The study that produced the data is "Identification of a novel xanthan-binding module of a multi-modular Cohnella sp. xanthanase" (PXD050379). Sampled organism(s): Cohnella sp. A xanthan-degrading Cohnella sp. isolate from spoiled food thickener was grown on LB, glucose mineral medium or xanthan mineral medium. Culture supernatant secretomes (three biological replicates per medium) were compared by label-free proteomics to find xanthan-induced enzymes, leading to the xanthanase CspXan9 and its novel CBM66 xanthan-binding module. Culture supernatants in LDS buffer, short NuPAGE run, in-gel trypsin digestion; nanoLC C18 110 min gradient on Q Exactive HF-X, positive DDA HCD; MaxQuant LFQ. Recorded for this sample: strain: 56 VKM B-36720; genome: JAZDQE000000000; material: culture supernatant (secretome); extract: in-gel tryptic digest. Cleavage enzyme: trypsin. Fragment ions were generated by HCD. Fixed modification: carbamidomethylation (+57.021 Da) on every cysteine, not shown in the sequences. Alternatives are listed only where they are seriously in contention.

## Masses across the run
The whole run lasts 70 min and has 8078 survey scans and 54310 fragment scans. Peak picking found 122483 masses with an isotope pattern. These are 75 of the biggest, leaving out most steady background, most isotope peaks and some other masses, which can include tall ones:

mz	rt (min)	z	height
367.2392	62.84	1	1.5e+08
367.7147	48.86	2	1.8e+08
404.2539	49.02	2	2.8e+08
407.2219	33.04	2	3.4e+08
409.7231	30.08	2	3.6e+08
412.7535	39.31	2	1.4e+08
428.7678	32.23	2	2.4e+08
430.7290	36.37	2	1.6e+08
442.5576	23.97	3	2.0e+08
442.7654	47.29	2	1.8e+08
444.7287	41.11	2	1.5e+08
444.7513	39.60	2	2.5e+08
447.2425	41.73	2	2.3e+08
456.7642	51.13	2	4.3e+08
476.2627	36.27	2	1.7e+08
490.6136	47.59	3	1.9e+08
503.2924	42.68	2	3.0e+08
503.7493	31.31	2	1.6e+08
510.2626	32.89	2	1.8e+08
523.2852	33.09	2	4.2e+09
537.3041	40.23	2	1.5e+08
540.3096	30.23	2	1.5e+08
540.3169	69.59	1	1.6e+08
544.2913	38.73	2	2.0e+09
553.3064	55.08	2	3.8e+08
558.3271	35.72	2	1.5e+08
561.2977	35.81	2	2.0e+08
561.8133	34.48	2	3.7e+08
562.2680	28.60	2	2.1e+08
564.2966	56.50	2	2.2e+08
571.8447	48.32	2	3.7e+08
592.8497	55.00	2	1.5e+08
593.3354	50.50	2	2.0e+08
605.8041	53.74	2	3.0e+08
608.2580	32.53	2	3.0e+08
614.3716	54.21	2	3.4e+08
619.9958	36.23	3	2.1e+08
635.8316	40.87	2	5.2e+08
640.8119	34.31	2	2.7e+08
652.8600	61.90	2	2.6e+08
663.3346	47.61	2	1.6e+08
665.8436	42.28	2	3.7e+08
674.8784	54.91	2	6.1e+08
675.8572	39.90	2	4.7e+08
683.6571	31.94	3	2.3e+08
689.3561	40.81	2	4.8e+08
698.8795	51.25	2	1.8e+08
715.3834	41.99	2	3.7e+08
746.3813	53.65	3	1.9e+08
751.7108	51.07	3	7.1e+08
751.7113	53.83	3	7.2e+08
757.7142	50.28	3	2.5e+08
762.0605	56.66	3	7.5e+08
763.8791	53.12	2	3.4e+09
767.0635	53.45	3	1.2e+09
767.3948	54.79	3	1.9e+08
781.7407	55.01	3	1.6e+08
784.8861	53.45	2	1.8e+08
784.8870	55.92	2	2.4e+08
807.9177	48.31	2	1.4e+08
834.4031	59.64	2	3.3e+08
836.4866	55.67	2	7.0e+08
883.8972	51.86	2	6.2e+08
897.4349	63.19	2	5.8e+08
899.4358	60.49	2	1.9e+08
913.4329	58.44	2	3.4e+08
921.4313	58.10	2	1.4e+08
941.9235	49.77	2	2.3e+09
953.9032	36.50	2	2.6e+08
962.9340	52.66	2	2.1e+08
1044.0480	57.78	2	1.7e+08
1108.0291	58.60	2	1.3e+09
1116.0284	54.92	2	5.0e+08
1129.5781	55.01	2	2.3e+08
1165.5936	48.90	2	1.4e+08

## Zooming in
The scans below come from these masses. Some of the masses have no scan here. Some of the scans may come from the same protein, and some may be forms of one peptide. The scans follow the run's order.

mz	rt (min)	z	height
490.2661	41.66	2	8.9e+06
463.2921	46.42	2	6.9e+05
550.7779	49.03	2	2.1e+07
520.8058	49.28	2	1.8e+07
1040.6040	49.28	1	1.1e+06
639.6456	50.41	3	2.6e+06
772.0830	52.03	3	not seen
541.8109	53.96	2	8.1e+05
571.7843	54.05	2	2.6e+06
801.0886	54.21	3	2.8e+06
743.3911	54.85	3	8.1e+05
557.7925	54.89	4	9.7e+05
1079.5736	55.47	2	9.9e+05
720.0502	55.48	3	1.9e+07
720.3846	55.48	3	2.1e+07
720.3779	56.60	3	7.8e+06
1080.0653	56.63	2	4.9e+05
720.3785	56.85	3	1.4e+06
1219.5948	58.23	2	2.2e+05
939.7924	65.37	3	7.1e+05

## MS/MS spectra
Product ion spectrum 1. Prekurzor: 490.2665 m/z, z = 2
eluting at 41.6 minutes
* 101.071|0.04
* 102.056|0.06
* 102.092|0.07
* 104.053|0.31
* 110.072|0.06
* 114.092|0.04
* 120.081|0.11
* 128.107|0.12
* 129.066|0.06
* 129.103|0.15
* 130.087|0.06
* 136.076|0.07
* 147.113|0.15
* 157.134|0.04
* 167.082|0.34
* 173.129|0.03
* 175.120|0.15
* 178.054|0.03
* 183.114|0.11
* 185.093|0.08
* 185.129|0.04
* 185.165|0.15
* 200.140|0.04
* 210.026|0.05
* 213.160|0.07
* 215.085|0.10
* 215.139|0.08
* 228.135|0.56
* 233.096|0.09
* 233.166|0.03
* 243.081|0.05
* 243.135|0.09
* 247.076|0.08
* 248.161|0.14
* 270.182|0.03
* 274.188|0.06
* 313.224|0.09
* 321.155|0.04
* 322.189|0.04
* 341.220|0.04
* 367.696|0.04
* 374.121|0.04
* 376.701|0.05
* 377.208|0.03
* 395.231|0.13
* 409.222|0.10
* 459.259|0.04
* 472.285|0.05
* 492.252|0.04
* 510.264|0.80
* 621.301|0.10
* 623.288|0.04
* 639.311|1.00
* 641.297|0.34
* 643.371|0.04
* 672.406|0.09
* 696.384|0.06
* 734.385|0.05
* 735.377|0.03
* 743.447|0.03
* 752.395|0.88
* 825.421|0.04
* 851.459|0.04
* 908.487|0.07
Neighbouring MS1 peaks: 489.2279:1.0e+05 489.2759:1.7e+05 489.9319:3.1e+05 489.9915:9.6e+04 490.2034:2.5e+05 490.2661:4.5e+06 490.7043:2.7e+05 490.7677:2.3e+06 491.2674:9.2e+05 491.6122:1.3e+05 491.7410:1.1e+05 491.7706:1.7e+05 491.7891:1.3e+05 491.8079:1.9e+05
What each peak is:
| m/z | ion |
|---|---|
| 175.120 | y1 +R |
| 322.189 | y2 +F |
| 409.222 | y3 +S |
| 510.264 | y4 +T |
| 639.311 | y5 +E |
| 752.395 | y6 +I |
| 376.701 | y6²⁺ |
| 851.459 | y7 +V |
| 908.487 | y8 +G |
| 129.066 | b2 +AG |
| 228.135 | b3 +V |
| 341.220 | b4 +I |
| 492.252 | y4-H2O |
| 621.301 | y5-H2O |
| 734.385 | y6-H2O |
| 735.377 | y6-NH3 |
| 367.696 | y6-H2O²⁺ |
| 101.071 | a2 |
| 200.140 | a3 |
| 313.224 | a4 |
| 185.165 | int. VI-CO |
| 213.160 | int. VI |
| 215.139 | int. IE-CO |
| 243.135 | int. IE |
| 270.182 | int. GVI |
| 102.056 | immonium E |
| 120.081 | immonium F |
Possible peptides:
  AGVIETSFR (confidence 0.99)
Protein: Ketol-acid reductoisomerase (NADP(+)) (ilvC, A0ABT6TK08, Cohnella hashimotonis)

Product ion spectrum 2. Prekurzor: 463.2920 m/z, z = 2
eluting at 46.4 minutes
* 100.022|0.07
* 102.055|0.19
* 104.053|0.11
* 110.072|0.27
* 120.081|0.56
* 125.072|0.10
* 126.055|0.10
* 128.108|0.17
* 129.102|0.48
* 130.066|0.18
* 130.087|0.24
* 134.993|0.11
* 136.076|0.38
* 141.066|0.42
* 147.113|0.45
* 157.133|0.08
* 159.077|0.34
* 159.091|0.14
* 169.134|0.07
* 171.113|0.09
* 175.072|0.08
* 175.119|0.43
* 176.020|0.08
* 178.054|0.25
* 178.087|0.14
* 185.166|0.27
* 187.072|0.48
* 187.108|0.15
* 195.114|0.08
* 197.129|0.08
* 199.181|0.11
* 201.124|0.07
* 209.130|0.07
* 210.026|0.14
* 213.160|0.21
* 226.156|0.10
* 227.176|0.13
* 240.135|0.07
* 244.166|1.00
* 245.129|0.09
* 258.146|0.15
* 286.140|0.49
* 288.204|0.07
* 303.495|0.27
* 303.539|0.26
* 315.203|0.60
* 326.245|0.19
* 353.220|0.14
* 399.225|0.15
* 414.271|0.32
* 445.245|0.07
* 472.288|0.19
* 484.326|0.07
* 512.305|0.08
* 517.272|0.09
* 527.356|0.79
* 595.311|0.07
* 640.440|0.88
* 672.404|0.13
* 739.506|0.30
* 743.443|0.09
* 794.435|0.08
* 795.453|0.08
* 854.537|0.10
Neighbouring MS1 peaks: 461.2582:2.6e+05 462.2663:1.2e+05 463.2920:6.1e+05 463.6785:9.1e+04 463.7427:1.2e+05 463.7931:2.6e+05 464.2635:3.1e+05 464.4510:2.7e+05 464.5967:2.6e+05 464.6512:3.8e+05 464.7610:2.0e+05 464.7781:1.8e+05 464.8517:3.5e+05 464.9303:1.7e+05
What each peak is:
| m/z | ion |
|---|---|
| 147.113 | y1 +K |
| 244.166 | y2 +P |
| 315.203 | y3 +A |
| 414.271 | y4 +V |
| 527.356 | y5 +L |
| 640.440 | y6 +L |
| 739.506 | y7 +V |
| 854.537 | y8 +D |
| 187.072 | b2 +AD |
| 286.140 | b3 +V |
| 399.225 | b4 +L |
| 512.305 | b5 +L |
| 129.102 | y1-H2O |
| 130.087 | y1-NH3 |
| 226.156 | y2-H2O |
| 159.077 | a2 |
| 258.146 | a3 |
| 171.113 | int. VA |
| 185.166 | int. VL-CO |
| 199.181 | int. LL-CO |
| 213.160 | int. VL |
| 227.176 | int. LL |
| 326.245 | int. VLL |
Possible peptides:
  ADVLLVAPK (confidence 0.99)
Protein: Ketol-acid reductoisomerase (NADP(+)) (ilvC, A0ABT6TK08, Cohnella hashimotonis)

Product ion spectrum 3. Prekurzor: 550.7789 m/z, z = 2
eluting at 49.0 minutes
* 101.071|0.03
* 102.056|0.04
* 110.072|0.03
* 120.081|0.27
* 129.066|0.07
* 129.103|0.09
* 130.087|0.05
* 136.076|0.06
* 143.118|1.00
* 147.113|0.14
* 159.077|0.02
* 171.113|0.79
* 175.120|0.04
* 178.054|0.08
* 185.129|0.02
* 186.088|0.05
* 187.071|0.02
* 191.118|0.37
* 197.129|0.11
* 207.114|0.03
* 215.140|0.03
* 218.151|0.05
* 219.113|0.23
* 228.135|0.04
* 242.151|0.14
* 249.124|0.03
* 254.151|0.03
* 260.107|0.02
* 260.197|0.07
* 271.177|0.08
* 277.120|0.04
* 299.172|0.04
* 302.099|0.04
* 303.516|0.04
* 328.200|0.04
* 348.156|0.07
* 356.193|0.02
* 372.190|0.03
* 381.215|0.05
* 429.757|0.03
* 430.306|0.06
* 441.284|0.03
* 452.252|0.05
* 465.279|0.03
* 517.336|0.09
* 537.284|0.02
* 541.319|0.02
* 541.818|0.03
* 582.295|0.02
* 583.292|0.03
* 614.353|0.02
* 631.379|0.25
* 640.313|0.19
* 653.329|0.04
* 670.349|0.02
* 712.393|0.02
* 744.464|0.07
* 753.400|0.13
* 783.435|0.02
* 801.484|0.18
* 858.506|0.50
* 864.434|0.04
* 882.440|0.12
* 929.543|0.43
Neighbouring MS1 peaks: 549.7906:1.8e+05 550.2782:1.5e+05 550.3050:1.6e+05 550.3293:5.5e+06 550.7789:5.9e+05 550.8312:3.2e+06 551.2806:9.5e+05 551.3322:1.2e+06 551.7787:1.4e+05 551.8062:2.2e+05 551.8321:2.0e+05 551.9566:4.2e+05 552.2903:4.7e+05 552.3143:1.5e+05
What each peak is:
| m/z | ion |
|---|---|
| 147.113 | y1 +K |
| 218.151 | y2 +A |
| 381.215 | y3 +Y |
| 452.252 | y4 +A |
| 583.292 | y5 +M |
| 640.313 | y6 +G |
| 753.400 | y7 +I |
| 882.440 | y8 +E |
| 219.113 | b2 +AF |
| 348.156 | b3 +E |
| 129.103 | y1-H2O |
| 130.087 | y1-NH3 |
| 864.434 | y8-H2O |
| 191.118 | a2 |
| 260.107 | int. GMA |
| 102.056 | immonium E |
| 120.081 | immonium F |
| 136.076 | immonium Y |
Possible peptides:
  AFEIGMAYAK (confidence 0.99)
Protein: Ketol-acid reductoisomerase (NADP(+)) (ilvC, A0ABT6TK08, Cohnella hashimotonis)
Apparently also in the isolation window: GLAGGLNSGLLK (2+), giving b2 171.113, b3 242.151, y2 260.197, b4 299.172, b5 356.193, y4 430.306, y5 517.336, y6 631.379, b8 670.349, y7 744.464, y8 801.484, y9 858.506, y10 929.543

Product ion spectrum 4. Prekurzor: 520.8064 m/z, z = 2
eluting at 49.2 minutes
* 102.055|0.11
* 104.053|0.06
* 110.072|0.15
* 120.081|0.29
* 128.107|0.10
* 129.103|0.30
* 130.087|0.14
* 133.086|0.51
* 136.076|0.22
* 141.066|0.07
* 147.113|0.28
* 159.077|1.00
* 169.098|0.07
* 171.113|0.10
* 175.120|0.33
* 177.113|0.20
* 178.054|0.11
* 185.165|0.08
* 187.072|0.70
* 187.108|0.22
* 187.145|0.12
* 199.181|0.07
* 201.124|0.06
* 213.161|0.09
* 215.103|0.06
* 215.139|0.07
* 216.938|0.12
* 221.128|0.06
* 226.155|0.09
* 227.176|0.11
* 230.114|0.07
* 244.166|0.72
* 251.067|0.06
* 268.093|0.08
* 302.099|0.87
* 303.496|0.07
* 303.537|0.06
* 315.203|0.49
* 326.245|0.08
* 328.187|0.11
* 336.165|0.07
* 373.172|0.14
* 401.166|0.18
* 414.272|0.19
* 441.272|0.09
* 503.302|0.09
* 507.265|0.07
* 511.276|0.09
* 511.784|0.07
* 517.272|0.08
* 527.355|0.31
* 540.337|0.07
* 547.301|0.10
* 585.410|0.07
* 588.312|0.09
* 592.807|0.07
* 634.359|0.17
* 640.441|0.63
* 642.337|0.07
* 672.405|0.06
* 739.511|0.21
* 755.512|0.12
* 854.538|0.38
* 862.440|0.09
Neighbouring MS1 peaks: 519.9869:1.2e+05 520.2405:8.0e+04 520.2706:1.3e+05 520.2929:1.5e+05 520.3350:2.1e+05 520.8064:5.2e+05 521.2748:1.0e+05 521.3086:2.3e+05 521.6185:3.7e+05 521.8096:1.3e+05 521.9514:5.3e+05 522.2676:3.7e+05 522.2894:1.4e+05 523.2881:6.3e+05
Relative to scan 2, the neutral mass is about 115.03 Da heavier. Shared peaks include scan 2's y1, y2, y3, y4, y5, y6, y7 and y8. Shifted by that mass: scan 2's b2 to 302.099 (b3 here), b3 to 401.166 (b4 here).
What each peak is:
| m/z | ion |
|---|---|
| 147.113 | y1 +K |
| 244.166 | y2 +P |
| 315.203 | y3 +A |
| 414.272 | y4 +V |
| 527.355 | y5 +L |
| 640.441 | y6 +L |
| 739.511 | y7 +V |
| 854.538 | y8 +D |
| 187.072 | b2 +DA |
| 302.099 | b3 +D |
| 401.166 | b4 +V |
| 129.103 | y1-H2O |
| 130.087 | y1-NH3 |
| 226.155 | y2-H2O |
| 159.077 | a2 |
| 373.172 | a4 |
| 169.098 | int. AP |
| 171.113 | int. VA |
| 185.165 | int. VL-CO |
| 187.108 | int. DV-CO |
| 199.181 | int. LL-CO |
| 213.161 | int. VL |
| 215.103 | int. DV |
| 227.176 | int. LL |
| 326.245 | int. VLL |
| 328.187 | int. DVL |
| 441.272 | int. DVLL |
Possible peptides:
  DADVLLVAPK (confidence 0.99)
Protein: Ketol-acid reductoisomerase (NADP(+)) (ilvC, A0ABT6TK08, Cohnella hashimotonis)

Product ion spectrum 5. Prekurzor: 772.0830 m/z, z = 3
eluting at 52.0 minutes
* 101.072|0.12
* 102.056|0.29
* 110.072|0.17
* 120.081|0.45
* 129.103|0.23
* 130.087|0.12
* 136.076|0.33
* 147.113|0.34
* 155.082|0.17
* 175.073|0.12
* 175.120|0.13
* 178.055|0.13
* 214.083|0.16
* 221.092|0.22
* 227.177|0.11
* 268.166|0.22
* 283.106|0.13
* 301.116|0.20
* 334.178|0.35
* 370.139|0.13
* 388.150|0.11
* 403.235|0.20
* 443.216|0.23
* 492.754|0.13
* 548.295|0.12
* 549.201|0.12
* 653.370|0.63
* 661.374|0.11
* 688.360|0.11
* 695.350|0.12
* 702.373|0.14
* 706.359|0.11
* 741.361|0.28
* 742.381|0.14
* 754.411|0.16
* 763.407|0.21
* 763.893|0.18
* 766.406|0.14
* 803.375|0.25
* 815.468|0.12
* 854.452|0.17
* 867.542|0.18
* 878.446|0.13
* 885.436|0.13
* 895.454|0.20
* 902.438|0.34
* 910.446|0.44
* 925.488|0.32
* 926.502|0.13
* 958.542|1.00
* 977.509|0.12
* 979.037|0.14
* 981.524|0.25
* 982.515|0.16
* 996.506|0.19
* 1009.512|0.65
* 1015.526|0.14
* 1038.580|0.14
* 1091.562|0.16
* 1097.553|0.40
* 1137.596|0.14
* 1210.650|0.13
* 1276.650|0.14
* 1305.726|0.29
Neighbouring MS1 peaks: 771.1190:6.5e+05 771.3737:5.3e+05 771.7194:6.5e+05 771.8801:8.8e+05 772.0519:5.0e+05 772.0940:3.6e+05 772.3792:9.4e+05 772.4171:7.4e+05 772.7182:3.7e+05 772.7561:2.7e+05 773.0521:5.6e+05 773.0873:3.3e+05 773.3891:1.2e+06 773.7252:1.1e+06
What each peak is:
| m/z | ion |
|---|---|
| 147.113 | y1 +K |
| 741.361 | y7 |
| 854.452 | y8 +I |
| 925.488 | y9 +A |
| 1038.580 | y10 +I |
| 1305.726 | y13 +PGL |
| 653.370 | y13²⁺ |
| 706.359 | b6 |
| 910.446 | b8 +FG |
| 1009.512 | b9 +V |
| 129.103 | y1-H2O |
| 130.087 | y1-NH3 |
| 981.524 | a9 |
| 766.406 | p-NH3³⁺ |
| 268.166 | int. PGL |
| 101.072 | immonium Q |
| 102.056 | immonium E |
| 110.072 | immonium H |
| 120.081 | immonium F |
| 136.076 | immonium Y |
Possible peptides:
  RTYVEGFGVPGLIAIHQNGTGK (confidence 0.90)
Protein: Ketol-acid reductoisomerase (NADP(+)) (ilvC, A0ABT6TK08, Cohnella hashimotonis)

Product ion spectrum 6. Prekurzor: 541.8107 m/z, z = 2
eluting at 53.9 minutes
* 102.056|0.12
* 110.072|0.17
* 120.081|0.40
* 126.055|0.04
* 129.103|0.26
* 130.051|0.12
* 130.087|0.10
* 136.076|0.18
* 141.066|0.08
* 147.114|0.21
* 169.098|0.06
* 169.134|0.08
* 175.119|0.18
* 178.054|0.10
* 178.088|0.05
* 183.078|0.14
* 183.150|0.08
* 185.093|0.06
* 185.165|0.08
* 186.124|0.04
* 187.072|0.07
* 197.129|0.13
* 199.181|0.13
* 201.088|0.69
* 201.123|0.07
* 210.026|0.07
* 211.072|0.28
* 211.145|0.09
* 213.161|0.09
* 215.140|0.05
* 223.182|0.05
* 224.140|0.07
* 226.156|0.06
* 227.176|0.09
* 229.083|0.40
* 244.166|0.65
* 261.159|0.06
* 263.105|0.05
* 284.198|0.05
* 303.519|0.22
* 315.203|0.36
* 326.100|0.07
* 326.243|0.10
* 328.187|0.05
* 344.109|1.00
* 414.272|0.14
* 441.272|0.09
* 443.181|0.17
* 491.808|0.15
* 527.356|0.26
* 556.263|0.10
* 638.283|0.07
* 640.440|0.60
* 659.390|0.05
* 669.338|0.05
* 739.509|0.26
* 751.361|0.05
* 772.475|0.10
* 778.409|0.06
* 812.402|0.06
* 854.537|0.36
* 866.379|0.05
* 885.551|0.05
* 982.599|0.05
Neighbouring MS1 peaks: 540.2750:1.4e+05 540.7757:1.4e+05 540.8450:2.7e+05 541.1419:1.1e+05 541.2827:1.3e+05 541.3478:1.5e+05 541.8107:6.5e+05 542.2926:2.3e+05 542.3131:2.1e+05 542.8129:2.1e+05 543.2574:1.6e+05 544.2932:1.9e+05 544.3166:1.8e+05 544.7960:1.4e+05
Relative to scan 4, the neutral mass is about 42.01 Da heavier. The peaks in common include that scan's y1, y2, y3, y4, y5, y6, y7 and y8. Moved by the same mass: that scan's b2 to 229.083, b3 to 344.109, b4 to 443.181.
What each peak is:
| m/z | ion |
|---|---|
| 147.114 | y1 +K |
| 244.166 | y2 +P |
| 315.203 | y3 +A |
| 414.272 | y4 +V |
| 527.356 | y5 +L |
| 640.440 | y6 +L |
| 739.509 | y7 +V |
| 854.537 | y8 +D |
| 229.083 | b2 +(ac)-DA |
| 344.109 | b3 +D |
| 443.181 | b4 +V |
| 556.263 | b5 +L |
| 129.103 | y1-H2O |
| 130.087 | y1-NH3 |
| 226.156 | y2-H2O |
| 211.072 | b2-H2O |
| 326.100 | b3-H2O |
| 130.051 | a1 |
| 201.088 | a2 |
| 169.098 | int. AP |
| 185.165 | int. VL-CO |
| 187.072 | int. AD |
| 199.181 | int. LL-CO |
| 213.161 | int. VL |
| 227.176 | int. LL |
| 284.198 | int. LVA |
| 326.243 | int. VLL |
| 328.187 | int. DVL |
| 441.272 | int. DVLL |
Possible peptides:
  (ac)-DADVLLVAPK (confidence 0.70)
Protein: Ketol-acid reductoisomerase (NADP(+)) (ilvC, A0ABT6TK08, Cohnella hashimotonis), if the peptide is right

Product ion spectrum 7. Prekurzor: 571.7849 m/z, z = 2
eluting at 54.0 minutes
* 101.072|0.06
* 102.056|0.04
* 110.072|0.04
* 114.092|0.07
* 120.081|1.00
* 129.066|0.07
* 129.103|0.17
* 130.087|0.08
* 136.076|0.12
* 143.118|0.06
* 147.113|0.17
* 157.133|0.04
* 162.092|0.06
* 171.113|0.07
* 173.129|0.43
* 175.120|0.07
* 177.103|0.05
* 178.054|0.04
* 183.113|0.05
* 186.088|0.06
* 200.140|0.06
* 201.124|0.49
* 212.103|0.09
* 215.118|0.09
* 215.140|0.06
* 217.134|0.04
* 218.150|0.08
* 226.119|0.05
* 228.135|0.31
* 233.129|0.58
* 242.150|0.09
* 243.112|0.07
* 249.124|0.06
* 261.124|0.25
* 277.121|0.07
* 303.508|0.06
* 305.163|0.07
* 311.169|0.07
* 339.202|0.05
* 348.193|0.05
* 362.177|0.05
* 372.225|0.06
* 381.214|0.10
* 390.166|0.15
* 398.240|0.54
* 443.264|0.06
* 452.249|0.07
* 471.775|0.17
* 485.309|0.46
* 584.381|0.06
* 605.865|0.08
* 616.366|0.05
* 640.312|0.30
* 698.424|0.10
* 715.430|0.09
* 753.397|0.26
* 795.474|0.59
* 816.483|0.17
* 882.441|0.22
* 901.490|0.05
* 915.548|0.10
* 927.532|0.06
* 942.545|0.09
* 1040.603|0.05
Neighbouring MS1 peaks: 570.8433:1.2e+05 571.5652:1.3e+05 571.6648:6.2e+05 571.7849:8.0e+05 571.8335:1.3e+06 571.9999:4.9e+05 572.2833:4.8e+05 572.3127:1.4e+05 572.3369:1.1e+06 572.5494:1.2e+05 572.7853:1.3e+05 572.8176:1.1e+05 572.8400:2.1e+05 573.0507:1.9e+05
Against scan 3, the neutral mass is about 42.01 Da heavier. Recurring here: scan 3's y1, y2, y3, y4, y6, y7 and y8. Moved by the same mass: that scan's b2 to 261.124, b3 to 390.166.
What each peak is:
| m/z | ion |
|---|---|
| 147.113 | y1 +K |
| 218.150 | y2 +A |
| 381.214 | y3 +Y |
| 452.249 | y4 +A |
| 640.312 | y6 +GM |
| 753.397 | y7 +I |
| 882.441 | y8 +E |
| 261.124 | b2 +(ac)-AF |
| 390.166 | b3 +E |
| 129.103 | y1-H2O |
| 130.087 | y1-NH3 |
| 200.140 | y2-H2O |
| 201.124 | y2-NH3 |
| 243.112 | b2-H2O |
| 233.129 | a2 |
| 143.118 | int. IG-CO |
| 171.113 | int. IG |
| 249.124 | int. FE-CO |
| 277.121 | int. FE |
| 102.056 | immonium E |
| 120.081 | immonium F |
| 136.076 | immonium Y |
Possible peptides:
  (ac)-AFEIGMAYAK (confidence 0.85)
Protein: Ketol-acid reductoisomerase (NADP(+)) (ilvC, A0ABT6TK08, Cohnella hashimotonis)

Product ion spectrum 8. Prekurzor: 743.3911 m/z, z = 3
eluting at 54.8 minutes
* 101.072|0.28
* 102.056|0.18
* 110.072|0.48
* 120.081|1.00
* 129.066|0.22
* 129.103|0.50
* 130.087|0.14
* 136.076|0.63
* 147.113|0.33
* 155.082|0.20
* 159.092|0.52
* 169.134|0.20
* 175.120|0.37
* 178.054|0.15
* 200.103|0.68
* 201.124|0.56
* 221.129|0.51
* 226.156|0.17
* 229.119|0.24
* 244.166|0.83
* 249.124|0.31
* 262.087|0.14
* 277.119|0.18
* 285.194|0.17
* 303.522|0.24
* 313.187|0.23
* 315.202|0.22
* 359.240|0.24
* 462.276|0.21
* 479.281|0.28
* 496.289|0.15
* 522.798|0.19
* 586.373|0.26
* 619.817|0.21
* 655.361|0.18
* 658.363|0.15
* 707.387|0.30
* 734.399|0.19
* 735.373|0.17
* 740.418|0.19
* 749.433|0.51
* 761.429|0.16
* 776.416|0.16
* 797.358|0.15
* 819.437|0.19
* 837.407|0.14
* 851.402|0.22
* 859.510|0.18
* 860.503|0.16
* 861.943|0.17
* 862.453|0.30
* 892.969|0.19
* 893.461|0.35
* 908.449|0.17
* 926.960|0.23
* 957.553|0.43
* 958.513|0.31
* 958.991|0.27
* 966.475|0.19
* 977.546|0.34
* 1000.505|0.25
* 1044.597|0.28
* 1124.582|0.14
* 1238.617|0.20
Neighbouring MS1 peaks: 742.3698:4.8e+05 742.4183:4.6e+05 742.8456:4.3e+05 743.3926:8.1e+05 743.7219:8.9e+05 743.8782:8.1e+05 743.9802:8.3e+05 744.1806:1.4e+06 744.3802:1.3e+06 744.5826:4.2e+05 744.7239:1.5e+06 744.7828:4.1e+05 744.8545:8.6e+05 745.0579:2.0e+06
What each peak is:
| m/z | ion |
|---|---|
| 147.113 | y1 +K |
| 244.166 | y2 +P |
| 315.202 | y3 +A |
| 859.510 | y8 |
| 707.387 | y13²⁺ |
| 819.437 | y15²⁺ +SH |
| 892.969 | y16²⁺ +F |
| 129.066 | b2 +GA |
| 200.103 | b3 +A |
| 313.187 | b4 +L |
| 851.402 | b16²⁺ |
| 129.103 | y1-H2O |
| 130.087 | y1-NH3 |
| 226.156 | y2-H2O |
| 101.072 | a2 |
| 285.194 | a4 |
| 110.072 | immonium H |
| 120.081 | immonium F |
Possible peptides:
  GAALMFSHGFNVHFGQIVAPK (confidence 0.99)
Protein: Ketol-acid reductoisomerase (NADP(+)) (ilvC, A0ABT6TK08, Cohnella hashimotonis)

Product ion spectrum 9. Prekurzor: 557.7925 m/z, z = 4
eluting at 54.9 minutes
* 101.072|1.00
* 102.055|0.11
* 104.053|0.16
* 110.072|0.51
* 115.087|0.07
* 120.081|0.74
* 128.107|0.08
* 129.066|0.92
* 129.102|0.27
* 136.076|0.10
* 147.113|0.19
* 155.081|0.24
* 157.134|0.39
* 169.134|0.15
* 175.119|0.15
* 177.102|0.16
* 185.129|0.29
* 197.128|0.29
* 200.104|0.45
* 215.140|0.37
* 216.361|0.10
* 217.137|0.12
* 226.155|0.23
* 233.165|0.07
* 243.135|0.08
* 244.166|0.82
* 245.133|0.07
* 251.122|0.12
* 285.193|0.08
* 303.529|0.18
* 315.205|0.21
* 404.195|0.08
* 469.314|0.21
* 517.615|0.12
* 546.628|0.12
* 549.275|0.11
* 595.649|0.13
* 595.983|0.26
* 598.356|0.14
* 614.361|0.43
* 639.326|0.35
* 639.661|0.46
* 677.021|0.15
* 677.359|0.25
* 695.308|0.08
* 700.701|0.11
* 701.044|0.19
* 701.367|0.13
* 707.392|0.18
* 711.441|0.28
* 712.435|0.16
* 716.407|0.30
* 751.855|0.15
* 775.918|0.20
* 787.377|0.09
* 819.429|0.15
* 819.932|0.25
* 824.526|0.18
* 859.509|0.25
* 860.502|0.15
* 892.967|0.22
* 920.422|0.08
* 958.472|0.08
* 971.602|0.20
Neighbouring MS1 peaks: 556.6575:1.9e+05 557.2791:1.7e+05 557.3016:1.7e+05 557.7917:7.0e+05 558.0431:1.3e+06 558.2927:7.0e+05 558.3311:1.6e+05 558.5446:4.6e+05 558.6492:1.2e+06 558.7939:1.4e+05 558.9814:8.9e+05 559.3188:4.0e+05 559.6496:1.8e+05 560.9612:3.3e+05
The same neutral mass as scan 8, in a different charge state and at about the same time. The peaks in common include scan 8's b3, y1, y2, y3, y8, y13²⁺, y15²⁺ and y16²⁺.
What each peak is:
| m/z | ion |
|---|---|
| 147.113 | y1 +K |
| 244.166 | y2 +P |
| 315.205 | y3 +A |
| 712.435 | y7 |
| 859.509 | y8 +F |
| 707.392 | y13²⁺ |
| 775.918 | y14²⁺ +H |
| 517.615 | y14³⁺ |
| 819.429 | y15²⁺ +S |
| 546.628 | y15³⁺ |
| 892.967 | y16²⁺ +F |
| 595.649 | y16³⁺ |
| 958.472 | y17²⁺ +M |
| 639.326 | y17³⁺ |
| 677.021 | y18³⁺ +L |
| 700.701 | y19³⁺ +A |
| 129.066 | b2 +GA |
| 200.104 | b3 +A |
| 787.377 | b15²⁺ |
| 129.102 | y1-H2O |
| 226.155 | y2-H2O |
| 101.072 | a2 |
| 157.134 | int. AL-CO |
| 185.129 | int. AL |
| 217.137 | int. LM-CO |
| 245.133 | int. LM |
| 104.053 | immonium M |
| 110.072 | immonium H |
| 120.081 | immonium F |
| 595.983 | y16³⁺ iso1 |
| 639.661 | y17³⁺ iso1 |
| 677.359 | y18³⁺ iso1 |
| 819.932 | y15²⁺ iso1 |
Possible peptides:
  GAALMFSHGFNVHFGQIVAPK (confidence 0.99)
Protein: Ketol-acid reductoisomerase (NADP(+)) (ilvC, A0ABT6TK08, Cohnella hashimotonis)
Apparently also in the isolation window: EIGFGAQFLIEPKPK (3+), giving b2 243.135, y4 469.314, y5 598.356, y6 711.441, y7 824.526, y8 971.602

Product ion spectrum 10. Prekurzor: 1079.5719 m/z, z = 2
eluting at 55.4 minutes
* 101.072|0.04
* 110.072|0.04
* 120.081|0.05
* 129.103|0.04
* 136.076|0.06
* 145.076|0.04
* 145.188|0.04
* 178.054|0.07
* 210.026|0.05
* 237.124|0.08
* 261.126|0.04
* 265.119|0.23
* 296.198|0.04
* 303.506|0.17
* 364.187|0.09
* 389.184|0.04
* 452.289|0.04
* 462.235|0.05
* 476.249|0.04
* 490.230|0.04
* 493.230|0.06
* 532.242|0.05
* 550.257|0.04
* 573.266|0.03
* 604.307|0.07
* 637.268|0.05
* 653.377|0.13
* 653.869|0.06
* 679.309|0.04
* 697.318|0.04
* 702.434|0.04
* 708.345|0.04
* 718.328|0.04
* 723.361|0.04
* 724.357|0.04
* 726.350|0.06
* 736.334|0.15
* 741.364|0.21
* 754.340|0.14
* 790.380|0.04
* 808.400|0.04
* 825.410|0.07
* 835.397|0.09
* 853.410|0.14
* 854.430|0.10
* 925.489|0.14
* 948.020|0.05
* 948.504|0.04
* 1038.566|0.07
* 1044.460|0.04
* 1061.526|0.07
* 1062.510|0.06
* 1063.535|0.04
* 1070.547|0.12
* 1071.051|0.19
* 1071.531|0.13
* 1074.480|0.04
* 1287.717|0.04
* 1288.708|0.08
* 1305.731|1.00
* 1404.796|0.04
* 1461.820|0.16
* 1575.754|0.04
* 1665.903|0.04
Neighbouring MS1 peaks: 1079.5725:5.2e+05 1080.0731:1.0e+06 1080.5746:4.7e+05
Compared with scan 5, the neutral mass is about 156.10 Da lighter. Shared peaks include that scan's y7, y9, y10 and y13. Shifted by that mass: scan 5's b6 to 550.257 (b5 here), b8 to 754.340 (b7 here), b9 to 853.410 (b8 here).
What each peak is:
| m/z | ion |
|---|---|
| 476.249 | y5 |
| 604.307 | y6 +Q |
| 741.364 | y7 +H |
| 925.489 | y9 +AI |
| 1038.566 | y10 +I |
| 1305.731 | y13 +PGL |
| 1404.796 | y14 +V |
| 1461.820 | y15 +G |
| 1665.903 | y17 +GF |
| 265.119 | b2 +TY |
| 364.187 | b3 +V |
| 493.230 | b4 +E |
| 550.257 | b5 +G |
| 697.318 | b6 +F |
| 754.340 | b7 +G |
| 853.410 | b8 +V |
| 129.103 | y1-H2O |
| 723.361 | y7-H2O |
| 1287.717 | y13-H2O |
| 1288.708 | y13-NH3 |
| 532.242 | b5-H2O |
| 679.309 | b6-H2O |
| 736.334 | b7-H2O |
| 835.397 | b8-H2O |
| 237.124 | a2 |
| 726.350 | a7 |
| 825.410 | a8 |
| 1071.051 | p-NH3²⁺ |
| 452.289 | int. PGLIA |
| 101.072 | immonium Q |
| 110.072 | immonium H |
| 120.081 | immonium F |
| 136.076 | immonium Y |
Possible peptides:
  TYVEGFGVPGLIAIHQNGTGK (confidence 0.99)
Protein: Ketol-acid reductoisomerase (NADP(+)) (ilvC, A0ABT6TK08, Cohnella hashimotonis)

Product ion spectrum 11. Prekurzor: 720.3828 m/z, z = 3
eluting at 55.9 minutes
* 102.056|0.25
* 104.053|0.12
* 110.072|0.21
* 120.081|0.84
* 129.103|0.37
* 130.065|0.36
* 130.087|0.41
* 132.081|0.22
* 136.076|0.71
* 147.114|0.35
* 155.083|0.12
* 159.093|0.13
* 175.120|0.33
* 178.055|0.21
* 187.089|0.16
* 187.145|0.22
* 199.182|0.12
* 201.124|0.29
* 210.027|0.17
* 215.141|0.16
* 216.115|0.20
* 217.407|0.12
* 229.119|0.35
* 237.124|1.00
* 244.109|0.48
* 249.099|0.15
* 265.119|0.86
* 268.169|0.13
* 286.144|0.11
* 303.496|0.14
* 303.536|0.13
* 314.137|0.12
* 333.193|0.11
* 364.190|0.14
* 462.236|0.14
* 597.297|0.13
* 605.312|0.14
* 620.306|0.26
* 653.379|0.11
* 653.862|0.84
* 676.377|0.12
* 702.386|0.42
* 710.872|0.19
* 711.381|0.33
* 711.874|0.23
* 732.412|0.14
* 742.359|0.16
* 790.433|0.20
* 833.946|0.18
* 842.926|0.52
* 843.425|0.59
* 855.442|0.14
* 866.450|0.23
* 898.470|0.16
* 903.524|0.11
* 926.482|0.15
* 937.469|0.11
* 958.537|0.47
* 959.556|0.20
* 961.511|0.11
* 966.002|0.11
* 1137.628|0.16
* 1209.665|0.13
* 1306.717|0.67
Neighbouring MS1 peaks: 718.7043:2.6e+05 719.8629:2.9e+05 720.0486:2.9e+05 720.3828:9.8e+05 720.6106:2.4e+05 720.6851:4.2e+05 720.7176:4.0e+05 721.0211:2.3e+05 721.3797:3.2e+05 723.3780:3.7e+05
Relative to scan 10, the neutral mass is about 1.00 Da heavier. Recurring here: scan 10's b2 and b3. Shifted by that mass: scan 10's y7 to 742.359, y9 to 926.482, y13 to 1306.717.
What each peak is:
| m/z | ion |
|---|---|
| 147.114 | y1 +K |
| 742.359 | y7 |
| 855.442 | y8 +I |
| 926.482 | y9 +A |
| 1209.665 | y12 +GLI |
| 1306.717 | y13 +P |
| 653.862 | y13²⁺ |
| 833.946 | y17²⁺ |
| 898.470 | y18²⁺ +E |
| 265.119 | b2 +TY |
| 364.190 | b3 +V |
| 129.103 | y1-H2O |
| 130.087 | y1-NH3 |
| 237.124 | a2 |
| 155.083 | int. PG |
| 201.124 | int. VE-CO |
| 229.119 | int. VE |
| 268.169 | int. PGL |
| 286.144 | int. VEG |
| 102.056 | immonium E |
| 110.072 | immonium H |
| 120.081 | immonium F |
| 136.076 | immonium Y |
Possible peptides:
  TYVEGFGVPGLIAIHQN(deam)GTGK (confidence 0.75)
  TYVEGFGVPGLIAIHQ(deam)NGTGK (confidence 0.10)
Localization is not certain.
Protein: Ketol-acid reductoisomerase (NADP(+)) (ilvC, A0ABT6TK08, Cohnella hashimotonis)

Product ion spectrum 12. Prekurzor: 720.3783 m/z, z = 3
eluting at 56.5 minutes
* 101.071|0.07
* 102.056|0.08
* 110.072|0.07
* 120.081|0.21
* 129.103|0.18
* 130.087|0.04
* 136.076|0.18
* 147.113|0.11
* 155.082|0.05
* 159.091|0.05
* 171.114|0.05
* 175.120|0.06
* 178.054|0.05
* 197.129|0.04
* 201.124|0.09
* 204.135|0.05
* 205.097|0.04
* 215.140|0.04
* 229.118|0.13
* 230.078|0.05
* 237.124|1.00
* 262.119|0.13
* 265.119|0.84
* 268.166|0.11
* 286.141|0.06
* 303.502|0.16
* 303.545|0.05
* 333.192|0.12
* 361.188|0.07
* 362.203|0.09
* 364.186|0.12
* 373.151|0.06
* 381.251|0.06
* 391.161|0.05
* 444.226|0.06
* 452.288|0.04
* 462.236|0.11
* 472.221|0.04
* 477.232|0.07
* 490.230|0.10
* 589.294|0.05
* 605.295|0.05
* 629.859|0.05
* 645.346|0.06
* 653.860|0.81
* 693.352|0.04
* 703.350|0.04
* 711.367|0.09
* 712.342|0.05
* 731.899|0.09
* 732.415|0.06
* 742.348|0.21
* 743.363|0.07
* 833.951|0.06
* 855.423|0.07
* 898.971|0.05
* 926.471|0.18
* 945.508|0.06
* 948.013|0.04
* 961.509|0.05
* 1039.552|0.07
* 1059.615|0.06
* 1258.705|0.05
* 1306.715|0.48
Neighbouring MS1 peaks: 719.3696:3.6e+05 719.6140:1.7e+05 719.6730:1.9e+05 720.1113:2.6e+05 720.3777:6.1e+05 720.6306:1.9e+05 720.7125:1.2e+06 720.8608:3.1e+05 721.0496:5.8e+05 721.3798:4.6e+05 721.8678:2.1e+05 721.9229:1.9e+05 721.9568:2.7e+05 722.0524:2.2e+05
Compared with scan 10, this peptide measures about 0.98 Da heavier. Recurring here: scan 10's b2 and b3. Shifted by that mass: scan 10's y5 to 477.232, y6 to 605.295, y7 to 742.348, y9 to 926.471, y10 to 1039.552.
What each peak is:
| m/z | ion |
|---|---|
| 147.113 | y1 +K |
| 204.135 | y2 +G |
| 362.203 | y4 +GT |
| 477.232 | y5 +N(deam) |
| 605.295 | y6 +Q |
| 742.348 | y7 +H |
| 855.423 | y8 +I |
| 926.471 | y9 +A |
| 1039.552 | y10 +I |
| 1306.715 | y13 +PGL |
| 653.860 | y13²⁺ |
| 731.899 | y15²⁺ +GV |
| 833.951 | y17²⁺ +GF |
| 948.013 | y19²⁺ +VE |
| 265.119 | b2 +TY |
| 364.186 | b3 +V |
| 129.103 | y1-H2O |
| 130.087 | y1-NH3 |
| 645.346 | y13-NH3²⁺ |
| 237.124 | a2 |
| 155.082 | int. PG |
| 171.114 | int. GL |
| 197.129 | int. VP |
| 201.124 | int. VE-CO |
| 205.097 | int. GF |
| 229.118 | int. VE |
| 262.119 | int. GFG |
| 268.166 | int. PGL |
| 286.141 | int. VEG |
| 361.188 | int. GFGV |
| 381.251 | int. PGLI |
| 391.161 | int. EGFG |
| 452.288 | int. PGLIA |
| 101.071 | immonium Q |
| 102.056 | immonium E |
| 110.072 | immonium H |
| 120.081 | immonium F |
| 136.076 | immonium Y |
Possible peptides:
  TYVEGFGVPGLIAIHQN(deam)GTGK (confidence 0.98)
Protein: Ketol-acid reductoisomerase (NADP(+)) (ilvC, A0ABT6TK08, Cohnella hashimotonis)

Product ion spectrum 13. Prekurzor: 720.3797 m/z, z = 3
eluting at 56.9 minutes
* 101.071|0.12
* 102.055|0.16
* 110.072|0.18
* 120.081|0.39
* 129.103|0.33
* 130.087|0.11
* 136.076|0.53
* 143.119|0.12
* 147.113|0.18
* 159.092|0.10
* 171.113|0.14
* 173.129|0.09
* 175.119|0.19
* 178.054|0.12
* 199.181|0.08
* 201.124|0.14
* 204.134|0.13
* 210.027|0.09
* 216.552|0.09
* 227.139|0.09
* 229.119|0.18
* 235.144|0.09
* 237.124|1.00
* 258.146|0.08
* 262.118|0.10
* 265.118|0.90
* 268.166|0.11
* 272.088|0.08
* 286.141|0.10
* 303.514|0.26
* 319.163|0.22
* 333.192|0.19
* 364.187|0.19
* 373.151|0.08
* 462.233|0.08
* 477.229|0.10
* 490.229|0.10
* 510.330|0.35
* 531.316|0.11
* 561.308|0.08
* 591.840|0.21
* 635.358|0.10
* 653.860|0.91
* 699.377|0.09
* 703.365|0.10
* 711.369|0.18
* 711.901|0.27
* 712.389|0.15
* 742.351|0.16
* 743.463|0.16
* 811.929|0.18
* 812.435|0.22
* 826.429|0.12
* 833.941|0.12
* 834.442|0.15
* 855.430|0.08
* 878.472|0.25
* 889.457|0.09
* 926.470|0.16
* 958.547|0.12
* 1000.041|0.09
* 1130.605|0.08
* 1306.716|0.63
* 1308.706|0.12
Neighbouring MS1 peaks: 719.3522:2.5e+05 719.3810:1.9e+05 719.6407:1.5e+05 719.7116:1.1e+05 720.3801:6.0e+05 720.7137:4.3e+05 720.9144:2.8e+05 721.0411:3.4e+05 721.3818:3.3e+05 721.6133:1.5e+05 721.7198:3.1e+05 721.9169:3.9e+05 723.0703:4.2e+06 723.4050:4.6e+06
The same precursor as scan 12 and at about the same time. Recurring here: scan 12's y1, y2, y5, y7, y8, y9, y13 and y13²⁺.
What each peak is:
| m/z | ion |
|---|---|
| 147.113 | y1 +K |
| 204.134 | y2 +G |
| 477.229 | y5 +N(deam)GT |
| 742.351 | y7 +HQ |
| 855.430 | y8 +I |
| 926.470 | y9 +A |
| 1306.716 | y13 |
| 653.860 | y13²⁺ |
| 265.118 | b2 +TY |
| 364.187 | b3 +V |
| 129.103 | y1-H2O |
| 130.087 | y1-NH3 |
| 237.124 | a2 |
| 143.119 | int. GL-CO |
| 171.113 | int. GL |
| 201.124 | int. VE-CO |
| 229.119 | int. VE |
| 262.118 | int. GFG |
| 268.166 | int. PGL |
| 286.141 | int. VEG |
| 101.071 | immonium Q |
| 102.055 | immonium E |
| 110.072 | immonium H |
| 120.081 | immonium F |
| 136.076 | immonium Y |
Possible peptides:
  TYVEGFGVPGLIAIHQN(deam)GTGK (confidence 0.95)
Protein: Ketol-acid reductoisomerase (NADP(+)) (ilvC, A0ABT6TK08, Cohnella hashimotonis)

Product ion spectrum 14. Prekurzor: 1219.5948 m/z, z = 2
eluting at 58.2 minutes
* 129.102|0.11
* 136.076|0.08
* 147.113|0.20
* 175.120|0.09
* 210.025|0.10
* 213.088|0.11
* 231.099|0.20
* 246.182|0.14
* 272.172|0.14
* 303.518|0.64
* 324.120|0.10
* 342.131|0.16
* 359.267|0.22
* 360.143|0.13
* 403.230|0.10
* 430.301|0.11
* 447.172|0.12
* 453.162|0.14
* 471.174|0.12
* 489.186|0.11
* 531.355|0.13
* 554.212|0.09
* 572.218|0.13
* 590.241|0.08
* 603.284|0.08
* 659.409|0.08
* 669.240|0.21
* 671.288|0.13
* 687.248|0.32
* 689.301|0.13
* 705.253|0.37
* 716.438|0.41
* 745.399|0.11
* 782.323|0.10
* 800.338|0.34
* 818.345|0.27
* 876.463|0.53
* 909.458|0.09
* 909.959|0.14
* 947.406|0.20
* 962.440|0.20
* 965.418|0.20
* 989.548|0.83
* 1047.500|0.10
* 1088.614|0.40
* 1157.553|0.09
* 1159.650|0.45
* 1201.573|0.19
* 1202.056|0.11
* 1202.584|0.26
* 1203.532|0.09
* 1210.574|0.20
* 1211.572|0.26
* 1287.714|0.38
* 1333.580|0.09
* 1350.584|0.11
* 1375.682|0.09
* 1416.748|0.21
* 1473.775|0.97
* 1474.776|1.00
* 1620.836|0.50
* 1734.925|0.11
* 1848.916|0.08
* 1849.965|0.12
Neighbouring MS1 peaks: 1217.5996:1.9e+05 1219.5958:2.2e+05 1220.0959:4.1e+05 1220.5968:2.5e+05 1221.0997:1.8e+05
What each peak is:
| m/z | ion |
|---|---|
| 147.113 | y1 +K |
| 246.182 | y2 +V |
| 359.267 | y3 +L |
| 430.301 | y4 +A |
| 531.355 | y5 +T |
| 659.409 | y7 +GA |
| 716.438 | y8 +G |
| 876.463 | y9 +C |
| 989.548 | y10 +L |
| 1088.614 | y11 +V |
| 1159.650 | y12 +A |
| 1287.714 | y13 +Q |
| 1416.748 | y14 +E |
| 1473.775 | y15 +G |
| 1620.836 | y16 +F |
| 360.143 | b3 +EET |
| 489.186 | b4 +E |
| 590.241 | b5 +T |
| 705.253 | b6 +D |
| 818.345 | b7 +L |
| 965.418 | b8 +F |
| 1350.584 | b12 |
| 129.102 | y1-H2O |
| 342.131 | b3-H2O |
| 471.174 | b4-H2O |
| 572.218 | b5-H2O |
| 687.248 | b6-H2O |
| 800.338 | b7-H2O |
| 947.406 | b8-H2O |
| 231.099 | a2 |
| 1210.574 | p-H2O²⁺ |
| 447.172 | int. TETD |
| 1474.776 | y15 iso1 |
Possible peptides:
  EETETDLFGEQAVLCGGATALVK (confidence 0.98)
Protein: Ketol-acid reductoisomerase (NADP(+)) (ilvC, A0ABT6TK08, Cohnella hashimotonis)

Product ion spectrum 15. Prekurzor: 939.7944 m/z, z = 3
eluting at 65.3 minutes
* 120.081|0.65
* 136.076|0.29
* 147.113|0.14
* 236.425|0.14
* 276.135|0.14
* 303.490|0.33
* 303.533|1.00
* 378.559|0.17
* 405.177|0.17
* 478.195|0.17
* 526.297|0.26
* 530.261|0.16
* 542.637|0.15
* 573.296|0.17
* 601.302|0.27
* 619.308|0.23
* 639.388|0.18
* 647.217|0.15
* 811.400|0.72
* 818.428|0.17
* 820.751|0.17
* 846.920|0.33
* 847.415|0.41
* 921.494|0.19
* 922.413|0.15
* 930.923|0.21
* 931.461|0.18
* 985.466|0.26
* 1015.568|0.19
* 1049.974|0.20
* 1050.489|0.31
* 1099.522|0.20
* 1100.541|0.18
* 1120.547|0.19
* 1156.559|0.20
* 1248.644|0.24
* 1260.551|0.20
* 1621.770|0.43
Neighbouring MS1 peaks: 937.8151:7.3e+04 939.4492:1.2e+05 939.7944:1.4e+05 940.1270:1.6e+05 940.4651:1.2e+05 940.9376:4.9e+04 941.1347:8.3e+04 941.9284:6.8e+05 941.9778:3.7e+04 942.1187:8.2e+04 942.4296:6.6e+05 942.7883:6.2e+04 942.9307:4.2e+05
What each peak is:
| m/z | ion |
|---|---|
| 147.113 | y1 +K |
| 526.297 | y4 +HEL |
| 639.388 | y5 +L |
| 1248.644 | y10 |
| 1621.770 | y13 +PEM(ox) |
| 811.400 | y13²⁺ |
| 846.920 | y14²⁺ +A |
| 985.466 | y17²⁺ +GGY |
| 1049.974 | y18²⁺ +E |
| 1099.522 | y19²⁺ +V |
| 276.135 | b3 +AGF |
| 405.177 | b4 +E |
| 619.308 | b6 +TL |
| 847.415 | b8 +VE |
| 601.302 | b6-H2O |
| 120.081 | immonium F |
| 136.076 | immonium Y |
Possible peptides:
  AGFETLVEGGYAPEM(ox)AYFEVLHELK as its M+1 isotope (confidence 0.85)
Protein: Ketol-acid reductoisomerase (NADP(+)) (ilvC, A0ABT6TK08, Cohnella hashimotonis)

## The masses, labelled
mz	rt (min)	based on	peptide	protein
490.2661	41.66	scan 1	AGVIETSFR	ilvC
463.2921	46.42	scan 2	ADVLLVAPK	ilvC
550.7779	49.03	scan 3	AFEIGMAYAK	ilvC
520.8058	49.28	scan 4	DADVLLVAPK	ilvC
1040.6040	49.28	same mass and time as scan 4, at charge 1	DADVLLVAPK	ilvC
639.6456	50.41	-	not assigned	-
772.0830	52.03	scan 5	RTYVEGFGVPGLIAIHQNGTGK	ilvC
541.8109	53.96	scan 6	(ac)-DADVLLVAPK (uncertain)	ilvC, if the peptide is right
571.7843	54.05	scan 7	(ac)-AFEIGMAYAK	ilvC
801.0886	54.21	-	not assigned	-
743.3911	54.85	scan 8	GAALMFSHGFNVHFGQIVAPK	ilvC
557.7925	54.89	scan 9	GAALMFSHGFNVHFGQIVAPK	ilvC
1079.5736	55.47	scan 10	TYVEGFGVPGLIAIHQNGTGK	ilvC
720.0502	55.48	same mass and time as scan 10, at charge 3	TYVEGFGVPGLIAIHQNGTGK	ilvC
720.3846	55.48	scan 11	TYVEGFGVPGLIAIHQN(deam)GTGK (site uncertain)	ilvC
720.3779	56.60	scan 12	TYVEGFGVPGLIAIHQN(deam)GTGK	ilvC
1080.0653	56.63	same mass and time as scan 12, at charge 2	TYVEGFGVPGLIAIHQN(deam)GTGK	ilvC
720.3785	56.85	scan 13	TYVEGFGVPGLIAIHQN(deam)GTGK	ilvC
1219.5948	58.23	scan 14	EETETDLFGEQAVLCGGATALVK	ilvC
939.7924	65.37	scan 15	AGFETLVEGGYAPEM(ox)AYFEVLHELK as its M+1 isotope	ilvC

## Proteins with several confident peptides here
- Scans 1, 2, 3, 4, 5, 7, 8, 9, 10, 11, 12, 13, 14 and 15: 9 peptides of Ketol-acid reductoisomerase (NADP(+)) (ilvC, A0ABT6TK08, Cohnella hashimotonis). These scans cover residues 101-131, 139-170 and 177-233 of its 330 residues. Scan 6 may belong here too.